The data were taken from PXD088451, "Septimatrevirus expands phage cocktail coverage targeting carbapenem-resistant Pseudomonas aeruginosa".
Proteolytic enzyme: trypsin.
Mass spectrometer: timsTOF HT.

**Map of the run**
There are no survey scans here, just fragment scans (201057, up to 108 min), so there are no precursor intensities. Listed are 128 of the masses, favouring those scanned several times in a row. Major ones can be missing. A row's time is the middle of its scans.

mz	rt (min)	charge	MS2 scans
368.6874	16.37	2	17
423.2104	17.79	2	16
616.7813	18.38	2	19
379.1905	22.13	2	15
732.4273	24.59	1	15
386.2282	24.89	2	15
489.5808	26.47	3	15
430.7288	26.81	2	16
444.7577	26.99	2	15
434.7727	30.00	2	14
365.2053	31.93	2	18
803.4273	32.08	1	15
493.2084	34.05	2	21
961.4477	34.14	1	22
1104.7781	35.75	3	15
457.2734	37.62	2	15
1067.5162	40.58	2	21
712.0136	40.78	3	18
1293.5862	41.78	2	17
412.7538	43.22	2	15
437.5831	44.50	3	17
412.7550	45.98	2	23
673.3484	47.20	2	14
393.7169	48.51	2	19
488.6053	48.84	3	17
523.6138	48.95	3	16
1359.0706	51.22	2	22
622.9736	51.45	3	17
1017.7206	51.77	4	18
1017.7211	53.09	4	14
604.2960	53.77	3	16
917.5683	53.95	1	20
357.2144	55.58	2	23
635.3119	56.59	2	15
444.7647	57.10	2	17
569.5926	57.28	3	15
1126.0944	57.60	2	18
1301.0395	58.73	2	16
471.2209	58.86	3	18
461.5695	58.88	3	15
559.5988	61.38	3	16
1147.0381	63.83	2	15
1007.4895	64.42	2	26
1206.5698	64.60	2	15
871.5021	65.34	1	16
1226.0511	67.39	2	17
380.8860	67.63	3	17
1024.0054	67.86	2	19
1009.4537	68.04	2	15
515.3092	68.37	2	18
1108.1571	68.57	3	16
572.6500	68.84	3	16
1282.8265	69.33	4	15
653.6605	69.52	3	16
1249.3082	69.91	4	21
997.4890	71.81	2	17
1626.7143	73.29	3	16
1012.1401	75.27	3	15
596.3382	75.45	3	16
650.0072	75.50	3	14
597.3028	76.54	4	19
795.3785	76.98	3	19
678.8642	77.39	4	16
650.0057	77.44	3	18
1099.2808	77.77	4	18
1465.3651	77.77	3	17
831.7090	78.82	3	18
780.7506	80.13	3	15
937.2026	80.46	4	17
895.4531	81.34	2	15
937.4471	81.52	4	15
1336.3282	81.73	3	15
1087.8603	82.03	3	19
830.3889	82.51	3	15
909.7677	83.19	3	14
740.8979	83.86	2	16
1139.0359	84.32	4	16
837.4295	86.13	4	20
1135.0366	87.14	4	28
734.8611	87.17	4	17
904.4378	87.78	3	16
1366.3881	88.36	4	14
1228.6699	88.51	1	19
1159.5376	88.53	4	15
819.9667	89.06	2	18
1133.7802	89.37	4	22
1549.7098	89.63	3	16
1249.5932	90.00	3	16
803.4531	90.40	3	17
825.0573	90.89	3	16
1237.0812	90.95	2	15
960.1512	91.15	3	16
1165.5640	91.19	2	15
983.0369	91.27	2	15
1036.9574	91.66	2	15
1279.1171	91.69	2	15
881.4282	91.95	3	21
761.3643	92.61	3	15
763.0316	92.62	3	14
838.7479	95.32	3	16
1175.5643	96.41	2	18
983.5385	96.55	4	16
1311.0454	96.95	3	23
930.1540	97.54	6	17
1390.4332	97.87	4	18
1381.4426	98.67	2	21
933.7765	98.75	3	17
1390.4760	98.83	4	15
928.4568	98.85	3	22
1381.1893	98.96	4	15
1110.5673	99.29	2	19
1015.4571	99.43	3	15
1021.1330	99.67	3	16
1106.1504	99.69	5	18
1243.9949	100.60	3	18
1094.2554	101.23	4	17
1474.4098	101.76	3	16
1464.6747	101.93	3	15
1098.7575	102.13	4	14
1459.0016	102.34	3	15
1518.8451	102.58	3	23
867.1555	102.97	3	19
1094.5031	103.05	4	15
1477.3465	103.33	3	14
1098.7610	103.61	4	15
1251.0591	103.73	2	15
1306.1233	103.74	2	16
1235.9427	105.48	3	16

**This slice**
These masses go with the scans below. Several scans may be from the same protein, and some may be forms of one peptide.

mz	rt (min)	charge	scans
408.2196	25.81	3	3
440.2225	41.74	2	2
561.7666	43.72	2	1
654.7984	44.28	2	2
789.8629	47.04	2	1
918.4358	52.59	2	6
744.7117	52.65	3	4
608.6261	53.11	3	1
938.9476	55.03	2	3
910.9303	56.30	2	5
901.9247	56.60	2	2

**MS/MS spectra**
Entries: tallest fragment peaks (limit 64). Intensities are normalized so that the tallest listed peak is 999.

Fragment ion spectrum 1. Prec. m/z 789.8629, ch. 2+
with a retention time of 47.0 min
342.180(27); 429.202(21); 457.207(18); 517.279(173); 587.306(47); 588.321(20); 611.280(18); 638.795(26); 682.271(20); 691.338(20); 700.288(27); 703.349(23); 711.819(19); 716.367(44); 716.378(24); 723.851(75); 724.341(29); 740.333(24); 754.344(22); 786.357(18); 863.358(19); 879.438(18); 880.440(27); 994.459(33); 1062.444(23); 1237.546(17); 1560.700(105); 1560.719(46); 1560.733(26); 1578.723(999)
Assignments: 517.279 (y4), 588.321 (y5), 716.367 (y6), 879.438 (y7), 994.459 (y8), 1237.546 (y10), 711.819 (y12(2+)), 740.333 (y13(2+)), 342.180 (b4), 457.207 (b5), 700.288 (b7), 863.358 (b8), 1062.444 (b10), 682.271 (b7-18), 1578.723 (precursor)
Best match: VGNADQDYQAPSWK 99%
Protein: Tail fiber protein (A0AB39AI84, Pseudomonas phage Baskent_P2_ICU)

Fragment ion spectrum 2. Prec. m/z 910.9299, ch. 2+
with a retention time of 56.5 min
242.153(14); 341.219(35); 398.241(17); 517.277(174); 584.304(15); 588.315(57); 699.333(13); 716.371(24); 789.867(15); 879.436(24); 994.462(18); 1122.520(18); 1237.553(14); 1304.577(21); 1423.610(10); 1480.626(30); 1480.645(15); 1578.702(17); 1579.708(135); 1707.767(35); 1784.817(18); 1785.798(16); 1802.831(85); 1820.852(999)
Compared with scan 1, the neutral mass is about 242.13 Da heavier. The peaks in common include that scan's y4, y5, y6, y7, y8 and y10. Moved by the same mass: that scan's b4 to 584.304 (b6 here), b5 to 699.333 (b7 here), b10 to 1304.577 (b12 here).
Assignments: 517.277 (y4), 588.315 (y5), 716.371 (y6), 879.436 (y7), 994.462 (y8), 1122.520 (y9), 1237.553 (y10), 1423.610 (y12), 1480.626 (y13), 1579.708 (y14), 1707.767 (y15), 242.153 (b2), 341.219 (b3), 398.241 (b4), 584.304 (b6), 699.333 (b7), 1304.577 (b12), 1820.852 (precursor)
Best match: IQVGN(deam)ADQDYQAPSWK 95%
Protein: Tail fiber protein (A0AB39AI84, Pseudomonas phage Baskent_P2_ICU)

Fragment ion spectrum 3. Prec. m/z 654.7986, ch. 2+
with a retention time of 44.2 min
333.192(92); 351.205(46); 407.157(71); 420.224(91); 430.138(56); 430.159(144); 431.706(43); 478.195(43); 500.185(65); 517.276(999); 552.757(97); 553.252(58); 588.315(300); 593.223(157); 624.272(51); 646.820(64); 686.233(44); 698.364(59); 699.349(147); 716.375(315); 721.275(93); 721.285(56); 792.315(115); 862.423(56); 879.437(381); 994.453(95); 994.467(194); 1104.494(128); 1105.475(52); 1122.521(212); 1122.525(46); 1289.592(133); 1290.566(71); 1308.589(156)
Compared with scan 1, this peptide measures about 270.13 Da lighter. Shared peaks include scan 1's y4, y5, y6, y7 and y8. Shifted by that mass: that scan's b7 to 430.159 (b4 here), b8 to 593.223 (b5 here), b10 to 792.315 (b7 here).
Assignments: 333.192 (y2), 420.224 (y3), 517.276 (y4), 588.315 (y5), 716.375 (y6), 879.437 (y7), 994.467 (y8), 1122.521 (y9), 430.159 (b4), 593.223 (b5), 721.275 (b6), 792.315 (b7), 698.364 (y6-18), 699.349 (y6-17), 862.423 (y7-17), 431.706 (y7-17(2+)), 1104.494 (y9-18), 552.757 (y9-18(2+)), 553.252 (y9-17(2+)), 1308.589 (precursor), 407.157 (internal-QDY), 478.195 (internal-DYQA)
Best match: ADQDYQAPSWK 99%
Protein: Tail fiber protein (A0AB39AI84, Pseudomonas phage Baskent_P2_ICU)

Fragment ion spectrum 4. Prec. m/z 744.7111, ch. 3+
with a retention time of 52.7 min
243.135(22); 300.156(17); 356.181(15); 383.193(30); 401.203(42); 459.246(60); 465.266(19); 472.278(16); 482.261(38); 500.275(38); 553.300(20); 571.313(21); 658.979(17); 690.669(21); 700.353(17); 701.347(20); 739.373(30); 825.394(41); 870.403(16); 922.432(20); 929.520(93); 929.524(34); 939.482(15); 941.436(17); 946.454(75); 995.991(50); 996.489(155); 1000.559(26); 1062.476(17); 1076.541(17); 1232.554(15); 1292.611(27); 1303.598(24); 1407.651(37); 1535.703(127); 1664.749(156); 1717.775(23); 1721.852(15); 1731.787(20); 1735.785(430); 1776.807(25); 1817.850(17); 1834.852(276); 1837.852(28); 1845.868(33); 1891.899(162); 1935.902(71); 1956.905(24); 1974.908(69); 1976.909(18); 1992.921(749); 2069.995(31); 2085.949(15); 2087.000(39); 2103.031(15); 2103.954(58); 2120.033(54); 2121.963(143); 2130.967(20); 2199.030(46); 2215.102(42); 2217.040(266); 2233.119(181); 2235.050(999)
Assignments: 929.520 (y7), 465.266 (y7(2+)), 1000.559 (y8), 825.394 (y13(2+)), 1891.899 (y16), 946.454 (y16(2+)), 995.991 (y17(2+)), 941.436 (b9), 1232.554 (b11), 1303.598 (b12), 1817.850 (y15-17)
Best match: IQVGNADQDYQAPSWK(cam)QVK 35%
Protein: Tail fiber protein (A0AB39AI84, Pseudomonas phage Baskent_P2_ICU), if the peptide is right

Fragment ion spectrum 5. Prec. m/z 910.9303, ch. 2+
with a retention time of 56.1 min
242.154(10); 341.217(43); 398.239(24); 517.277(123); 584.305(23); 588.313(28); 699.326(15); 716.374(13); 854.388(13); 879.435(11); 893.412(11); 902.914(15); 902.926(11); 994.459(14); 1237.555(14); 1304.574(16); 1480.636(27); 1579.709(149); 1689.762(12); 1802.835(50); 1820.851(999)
Same precursor as scan 2 and at about the same time. Recurring here: scan 2's y4, y5, y6, y7, y8, y10, y13 and y14.
Assignments: 517.277 (y4), 588.313 (y5), 716.374 (y6), 879.435 (y7), 994.459 (y8), 1237.555 (y10), 1480.636 (y13), 1579.709 (y14), 854.388 (y15(2+)), 242.154 (b2), 341.217 (b3), 398.239 (b4), 584.305 (b6), 699.326 (b7), 1304.574 (b12), 1689.762 (y15-18), 1820.851 (precursor)
Best match: IQVGN(deam)ADQDYQAPSWK 95%
Protein: Tail fiber protein (A0AB39AI84, Pseudomonas phage Baskent_P2_ICU)

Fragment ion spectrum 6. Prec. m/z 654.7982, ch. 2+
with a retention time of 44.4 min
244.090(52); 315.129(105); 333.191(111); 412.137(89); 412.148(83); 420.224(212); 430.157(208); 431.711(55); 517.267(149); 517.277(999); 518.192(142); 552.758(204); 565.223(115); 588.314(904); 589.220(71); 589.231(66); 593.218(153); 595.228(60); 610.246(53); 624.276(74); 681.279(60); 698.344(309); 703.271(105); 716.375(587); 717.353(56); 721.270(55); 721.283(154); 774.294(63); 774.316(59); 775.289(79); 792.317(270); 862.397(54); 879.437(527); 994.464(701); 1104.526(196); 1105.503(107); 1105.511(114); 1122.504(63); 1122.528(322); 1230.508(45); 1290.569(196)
Same precursor as scan 3 and at about the same time. Shared peaks include scan 3's y2, y3, y4, y5, y6, y7, y8 and y9.
Assignments: 333.191 (y2), 420.224 (y3), 517.277 (y4), 588.314 (y5), 716.375 (y6), 879.437 (y7), 994.464 (y8), 1122.528 (y9), 315.129 (b3), 430.157 (b4), 593.218 (b5), 721.283 (b6), 792.317 (b7), 431.711 (y7-17(2+)), 1105.503 (y9-17), 552.758 (y9-18(2+)), 412.148 (b4-18), 703.271 (b6-18), 775.289 (b7-17), 565.223 (a5)
Best match: ADQDYQAPSWK 99%
Protein: Tail fiber protein (A0AB39AI84, Pseudomonas phage Baskent_P2_ICU)

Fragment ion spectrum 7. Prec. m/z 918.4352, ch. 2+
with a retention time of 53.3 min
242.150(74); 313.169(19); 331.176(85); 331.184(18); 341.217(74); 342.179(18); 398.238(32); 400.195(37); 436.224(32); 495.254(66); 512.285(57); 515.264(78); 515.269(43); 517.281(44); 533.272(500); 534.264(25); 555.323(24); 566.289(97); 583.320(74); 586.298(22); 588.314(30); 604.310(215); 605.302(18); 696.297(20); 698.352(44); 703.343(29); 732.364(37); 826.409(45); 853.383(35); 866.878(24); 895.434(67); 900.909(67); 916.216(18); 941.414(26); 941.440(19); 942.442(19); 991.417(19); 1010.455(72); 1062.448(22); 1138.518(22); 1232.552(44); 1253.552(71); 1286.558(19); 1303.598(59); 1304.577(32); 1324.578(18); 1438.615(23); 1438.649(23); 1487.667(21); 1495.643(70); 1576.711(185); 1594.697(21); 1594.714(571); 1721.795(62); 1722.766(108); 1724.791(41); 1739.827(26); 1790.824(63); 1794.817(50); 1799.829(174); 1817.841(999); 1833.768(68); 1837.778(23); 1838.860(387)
Compared with scan 5, the neutral mass is about 15.01 Da heavier. Recurring here: that scan's b2, b3 and b4. Shifted by that mass: that scan's y13 to 1495.643, y14 to 1594.714.
Assignments: 436.224 (y3), 533.272 (y4), 604.310 (y5), 732.364 (y6), 895.434 (y7), 1010.455 (y8), 1138.518 (y9), 1253.552 (y10), 1324.578 (y11), 1438.615 (y12), 1495.643 (y13), 1594.714 (y14), 1722.766 (y15), 242.150 (b2), 341.217 (b3), 398.238 (b4), 512.285 (b5), 583.320 (b6), 698.352 (b7), 826.409 (b8), 941.440 (b9), 1232.552 (b11), 1303.598 (b12), 1487.667 (b14), 331.176 (y2-18), 515.264 (y4-18), 586.298 (y5-18), 1576.711 (y14-18), 853.383 (y15-17(2+)), 495.254 (b5-17), 566.289 (b6-17), 1286.558 (b12-17), 555.323 (a6), 342.179 (internal-VGNA), 942.442 (b9 isotope)
Best match: IQVGNADQDYQAPSW(ox)K 75%
Protein: Tail fiber protein (A0AB39AI84, Pseudomonas phage Baskent_P2_ICU), if the peptide is right

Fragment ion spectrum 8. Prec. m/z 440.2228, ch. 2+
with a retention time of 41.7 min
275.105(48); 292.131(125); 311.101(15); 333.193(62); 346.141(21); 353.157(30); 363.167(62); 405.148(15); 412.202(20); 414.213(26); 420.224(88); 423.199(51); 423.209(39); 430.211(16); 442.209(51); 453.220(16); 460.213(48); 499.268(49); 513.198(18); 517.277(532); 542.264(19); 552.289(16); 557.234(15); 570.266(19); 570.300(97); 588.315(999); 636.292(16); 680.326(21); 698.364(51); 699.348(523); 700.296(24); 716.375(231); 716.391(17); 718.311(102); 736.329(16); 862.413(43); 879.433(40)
Relative to scan 6, the neutral mass is about 429.15 Da lighter. Recurring here: scan 6's y2, y3, y4, y5 and y6. Shifted by that mass: scan 6's b6 to 292.131 (b2 here), b7 to 363.167 (b3 here).
Assignments: 333.193 (y2), 420.224 (y3), 517.277 (y4), 588.315 (y5), 716.375 (y6), 292.131 (b2), 363.167 (b3), 499.268 (y4-18), 570.300 (y5-18), 698.364 (y6-18), 699.348 (y6-17), 275.105 (b2-17), 346.141 (b3-17), 442.209 (b4-18), 879.433 (precursor)
Best match: YQAPSWK 99%
Protein: Tail fiber protein (A0AB39AI84, Pseudomonas phage Baskent_P2_ICU)

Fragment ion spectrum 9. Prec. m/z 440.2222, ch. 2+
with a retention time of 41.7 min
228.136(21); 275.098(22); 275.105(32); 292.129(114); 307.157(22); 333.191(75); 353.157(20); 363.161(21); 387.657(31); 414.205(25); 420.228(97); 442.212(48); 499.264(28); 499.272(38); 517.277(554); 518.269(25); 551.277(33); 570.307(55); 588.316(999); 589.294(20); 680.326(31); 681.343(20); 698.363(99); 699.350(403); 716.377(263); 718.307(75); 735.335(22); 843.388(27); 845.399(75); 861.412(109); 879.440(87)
The same precursor as scan 8 and at about the same time. Recurring here: that scan's b2, b3, y2, y3, y4, y5 and y6.
Assignments: 333.191 (y2), 420.228 (y3), 517.277 (y4), 588.316 (y5), 716.377 (y6), 292.129 (b2), 363.161 (b3), 499.264 (y4-18), 570.307 (y5-18), 698.363 (y6-18), 699.350 (y6-17), 275.105 (b2-17), 442.212 (b4-18), 879.440 (precursor)
Best match: YQAPSWK 99%
Protein: Tail fiber protein (A0AB39AI84, Pseudomonas phage Baskent_P2_ICU)

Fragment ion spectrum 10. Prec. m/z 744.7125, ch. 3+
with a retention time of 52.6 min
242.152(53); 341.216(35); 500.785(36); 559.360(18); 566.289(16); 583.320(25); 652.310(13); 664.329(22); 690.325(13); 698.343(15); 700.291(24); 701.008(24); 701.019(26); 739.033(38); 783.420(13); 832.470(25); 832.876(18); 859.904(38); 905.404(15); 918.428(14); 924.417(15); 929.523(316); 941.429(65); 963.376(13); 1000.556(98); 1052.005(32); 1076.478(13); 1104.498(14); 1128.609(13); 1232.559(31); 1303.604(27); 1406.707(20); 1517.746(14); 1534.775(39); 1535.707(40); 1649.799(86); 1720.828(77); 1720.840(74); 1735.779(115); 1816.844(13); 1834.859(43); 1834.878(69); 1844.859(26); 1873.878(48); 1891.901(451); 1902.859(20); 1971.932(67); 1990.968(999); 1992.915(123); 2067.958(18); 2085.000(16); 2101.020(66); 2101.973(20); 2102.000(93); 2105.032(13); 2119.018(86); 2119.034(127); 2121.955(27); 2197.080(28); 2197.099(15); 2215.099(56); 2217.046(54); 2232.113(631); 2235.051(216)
Relative to scan 5, the neutral mass is about 411.27 Da heavier. Shared peaks include that scan's b2 and b3. Moved by the same mass: scan 5's y13 to 1891.901 (y16 here), y14 to 1990.968 (y17 here).
Assignments: 559.360 (y4), 832.470 (y6), 929.523 (y7), 1000.556 (y8), 500.785 (y8(2+)), 1128.609 (y9), 1406.707 (y11), 1534.775 (y12), 1649.799 (y13), 1720.828 (y14), 1834.878 (y15), 1891.901 (y16), 1990.968 (y17), 664.329 (y17(3+)), 2119.018 (y18), 242.152 (b2), 341.216 (b3), 583.320 (b6), 698.343 (b7), 941.429 (b9), 1104.498 (b10), 1232.559 (b11), 1303.604 (b12), 1517.746 (y12-17), 1816.844 (y15-18), 1873.878 (y16-18), 2101.020 (y18-18), 2102.000 (y18-17), 566.289 (b6-17), 924.417 (b9-17), 2067.958 (b18-18), 739.033 (precursor-17(3+)), 2232.113 (precursor), 783.420 (internal-PSWK(cam)QV)
Best match: IQVGNADQDYQAPSWK(cam)QVK 65% or IQVGNADQDYQAPSWKQVK(cam) 5%
Positional isomers that this scan does not fully resolve.
Protein: Tail fiber protein (A0AB39AI84, Pseudomonas phage Baskent_P2_ICU), if the peptide is right

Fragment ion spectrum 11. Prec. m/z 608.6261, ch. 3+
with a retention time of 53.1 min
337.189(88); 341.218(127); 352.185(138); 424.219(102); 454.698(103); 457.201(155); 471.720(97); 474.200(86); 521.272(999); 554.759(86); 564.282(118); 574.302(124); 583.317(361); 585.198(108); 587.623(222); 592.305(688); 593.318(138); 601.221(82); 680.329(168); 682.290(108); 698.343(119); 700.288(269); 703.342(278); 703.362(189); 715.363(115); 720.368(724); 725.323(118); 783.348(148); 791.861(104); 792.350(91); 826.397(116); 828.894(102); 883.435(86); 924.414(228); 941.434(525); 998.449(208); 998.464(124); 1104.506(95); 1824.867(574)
Assignments: 337.189 (y2), 424.219 (y3), 521.272 (y4), 592.305 (y5), 720.368 (y6), 883.435 (y7), 998.464 (y8), 791.861 (y14(2+)), 341.218 (b3), 583.317 (b6), 698.343 (b7), 826.397 (b8), 941.434 (b9), 1104.506 (b10), 574.302 (y5-18), 703.342 (y6-17), 554.759 (y9-18(2+)), 783.348 (y14-17(2+)), 680.329 (b7-18), 924.414 (b9-17)
Best match: IQVGNADQDYQAPSW(kyn)K 90%
Protein: Tail fiber protein (A0AB39AI84, Pseudomonas phage Baskent_P2_ICU)

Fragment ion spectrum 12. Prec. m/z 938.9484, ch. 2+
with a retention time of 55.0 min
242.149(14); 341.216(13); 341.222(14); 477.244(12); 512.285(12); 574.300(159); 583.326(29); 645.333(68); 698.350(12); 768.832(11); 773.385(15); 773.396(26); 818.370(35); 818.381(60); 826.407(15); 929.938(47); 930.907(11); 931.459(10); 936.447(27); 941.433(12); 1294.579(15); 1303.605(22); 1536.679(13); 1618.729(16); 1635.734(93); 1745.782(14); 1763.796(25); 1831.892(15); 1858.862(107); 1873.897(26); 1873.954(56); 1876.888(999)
Assignments: none
Best match: no confident match

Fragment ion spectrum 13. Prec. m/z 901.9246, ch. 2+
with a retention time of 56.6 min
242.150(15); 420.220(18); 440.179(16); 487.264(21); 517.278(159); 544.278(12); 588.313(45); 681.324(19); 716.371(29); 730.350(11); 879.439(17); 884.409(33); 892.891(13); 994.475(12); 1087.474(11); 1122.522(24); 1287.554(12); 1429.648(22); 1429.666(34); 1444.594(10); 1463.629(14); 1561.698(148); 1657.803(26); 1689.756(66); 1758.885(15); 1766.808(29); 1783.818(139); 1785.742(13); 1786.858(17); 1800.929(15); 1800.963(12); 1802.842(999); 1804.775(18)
Against scan 2, this peptide measures about 18.01 Da lighter. The peaks in common include that scan's b2, y4, y5, y6, y7, y8 and y9. Shifted by that mass: that scan's b7 to 681.324, y14 to 1561.698, y15 to 1689.756.
Assignments: 420.220 (y3), 517.278 (y4), 588.313 (y5), 716.371 (y6), 879.439 (y7), 994.475 (y8), 1122.522 (y9), 1561.698 (y14), 1689.756 (y15), 242.150 (b2), 681.324 (b7), 1087.474 (b10), 1444.594 (y13-18), 1802.842 (precursor)
Best match: IQVGN(-nh3)ADQDYQAPSWK 70%
Protein: Tail fiber protein (A0AB39AI84, Pseudomonas phage Baskent_P2_ICU), if the peptide is right

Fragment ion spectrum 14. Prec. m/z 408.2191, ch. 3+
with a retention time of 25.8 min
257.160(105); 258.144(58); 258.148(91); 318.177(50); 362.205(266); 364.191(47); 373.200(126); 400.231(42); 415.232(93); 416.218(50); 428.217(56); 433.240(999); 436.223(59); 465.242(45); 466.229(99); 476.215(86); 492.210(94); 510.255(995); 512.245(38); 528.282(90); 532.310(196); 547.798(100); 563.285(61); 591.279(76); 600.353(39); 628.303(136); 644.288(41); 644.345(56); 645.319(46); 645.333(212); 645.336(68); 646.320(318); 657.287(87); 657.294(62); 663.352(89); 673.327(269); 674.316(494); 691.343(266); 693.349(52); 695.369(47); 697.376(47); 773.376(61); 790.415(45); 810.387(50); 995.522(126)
Assignments: 362.205 (y3), 433.240 (y4), 532.310 (y5), 695.369 (y6), 810.387 (y7), 995.522 (y8), 547.798 (y9(2+)), 528.282 (b4), 691.343 (b5), 790.415 (b6), 257.160 (y2-18), 258.144 (y2-17), 415.232 (y4-18), 416.218 (y4-17), 673.327 (b5-18), 674.316 (b5-17), 773.376 (b6-17), 466.229 (b8-17(2+)), 663.352 (a5), 563.285 (internal-VK(cam)DY)
Best match: QVK(cam)DYVASQK 65% or QVKD(cam)YVASQK 5%
Positional isomers that this scan does not fully resolve.
Protein: Tail fiber protein (A0AB39AI84, Pseudomonas phage Baskent_P2_ICU), if the peptide is right

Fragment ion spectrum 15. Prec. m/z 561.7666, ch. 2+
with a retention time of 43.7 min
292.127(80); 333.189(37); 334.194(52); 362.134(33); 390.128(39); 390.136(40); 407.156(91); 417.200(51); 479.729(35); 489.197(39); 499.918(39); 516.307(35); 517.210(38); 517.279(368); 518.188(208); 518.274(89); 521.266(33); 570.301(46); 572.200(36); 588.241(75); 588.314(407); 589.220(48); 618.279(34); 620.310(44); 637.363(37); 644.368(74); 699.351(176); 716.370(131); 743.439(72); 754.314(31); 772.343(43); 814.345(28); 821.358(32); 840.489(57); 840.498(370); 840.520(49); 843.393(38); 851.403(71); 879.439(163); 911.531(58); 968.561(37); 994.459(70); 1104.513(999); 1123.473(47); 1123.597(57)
Relative to scan 6, this peptide measures about 186.06 Da lighter. Recurring here: that scan's y2, y4, y5, y6, y7 and y8. Moved by the same mass: that scan's b5 to 407.156 (b3 here).
Assignments: 333.189 (y2), 517.279 (y4), 588.314 (y5), 716.370 (y6), 879.439 (y7), 994.459 (y8), 407.156 (b3), 570.301 (y5-18), 699.351 (y6-17), 390.128 (b3-17), 517.210 (b4-18), 518.188 (b4-17), 588.241 (b5-18), 589.220 (b5-17), 292.127 (internal-YQ)
Best match: QDYQAPSWK 99%
Protein: Tail fiber protein (A0AB39AI84, Pseudomonas phage Baskent_P2_ICU)

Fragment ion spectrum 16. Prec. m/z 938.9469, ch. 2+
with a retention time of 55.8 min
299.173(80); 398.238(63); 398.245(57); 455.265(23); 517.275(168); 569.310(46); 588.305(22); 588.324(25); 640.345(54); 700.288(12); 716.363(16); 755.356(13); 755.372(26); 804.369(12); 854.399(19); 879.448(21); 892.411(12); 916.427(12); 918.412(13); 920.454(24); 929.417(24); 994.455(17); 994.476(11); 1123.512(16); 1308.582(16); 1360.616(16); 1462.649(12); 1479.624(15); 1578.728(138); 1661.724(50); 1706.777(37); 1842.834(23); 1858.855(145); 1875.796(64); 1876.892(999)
Compared with scan 5, this peptide measures about 56.03 Da heavier. Recurring here: scan 5's y4, y5, y6, y7 and y8. Shifted by that mass: that scan's b6 to 640.345, b7 to 755.372, b12 to 1360.616.
Assignments: 517.275 (y4), 588.305 (y5), 716.363 (y6), 879.448 (y7), 994.455 (y8), 1308.582 (y11), 1479.624 (y13), 1578.728 (y14), 1706.777 (y15), 299.173 (b2), 398.238 (b3), 455.265 (b4), 569.310 (b5), 640.345 (b6), 755.372 (b7), 1360.616 (b12), 1462.649 (y13-17), 1876.892 (precursor)
Best match: (cam)-IQVGNADQDYQAPSWK 90%
Protein: Tail fiber protein (A0AB39AI84, Pseudomonas phage Baskent_P2_ICU)

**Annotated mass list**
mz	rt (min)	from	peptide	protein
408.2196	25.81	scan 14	QVK(cam)DYVASQK (uncertain)	Tail fiber protein (A0AB39AI84), if the peptide is right
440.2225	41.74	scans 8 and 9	YQAPSWK	Tail fiber protein (A0AB39AI84)
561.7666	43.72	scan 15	QDYQAPSWK	Tail fiber protein (A0AB39AI84)
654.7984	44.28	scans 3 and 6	ADQDYQAPSWK	Tail fiber protein (A0AB39AI84)
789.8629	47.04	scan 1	VGNADQDYQAPSWK	Tail fiber protein (A0AB39AI84)
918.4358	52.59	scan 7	IQVGNADQDYQAPSW(ox)K (uncertain)	Tail fiber protein (A0AB39AI84), if the peptide is right
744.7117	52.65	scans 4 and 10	IQVGNADQDYQAPSWK(cam)QVK (uncertain)	Tail fiber protein (A0AB39AI84), if the peptide is right
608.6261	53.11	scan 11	IQVGNADQDYQAPSW(kyn)K	Tail fiber protein (A0AB39AI84)
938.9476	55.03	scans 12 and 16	(cam)-IQVGNADQDYQAPSWK	Tail fiber protein (A0AB39AI84)
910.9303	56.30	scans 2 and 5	IQVGN(deam)ADQDYQAPSWK	Tail fiber protein (A0AB39AI84)
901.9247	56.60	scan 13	IQVGN(-nh3)ADQDYQAPSWK (uncertain)	Tail fiber protein (A0AB39AI84), if the peptide is right

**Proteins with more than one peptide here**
- Scans 1, 2, 3, 5, 6, 8, 9, 11, 15 and 16: 5 peptides of Tail fiber protein (A0AB39AI84, Pseudomonas phage Baskent_P2_ICU). These scans cover residues 338-353 of its 964 residues. Scans 4, 7, 10, 13 and 14 may belong here too.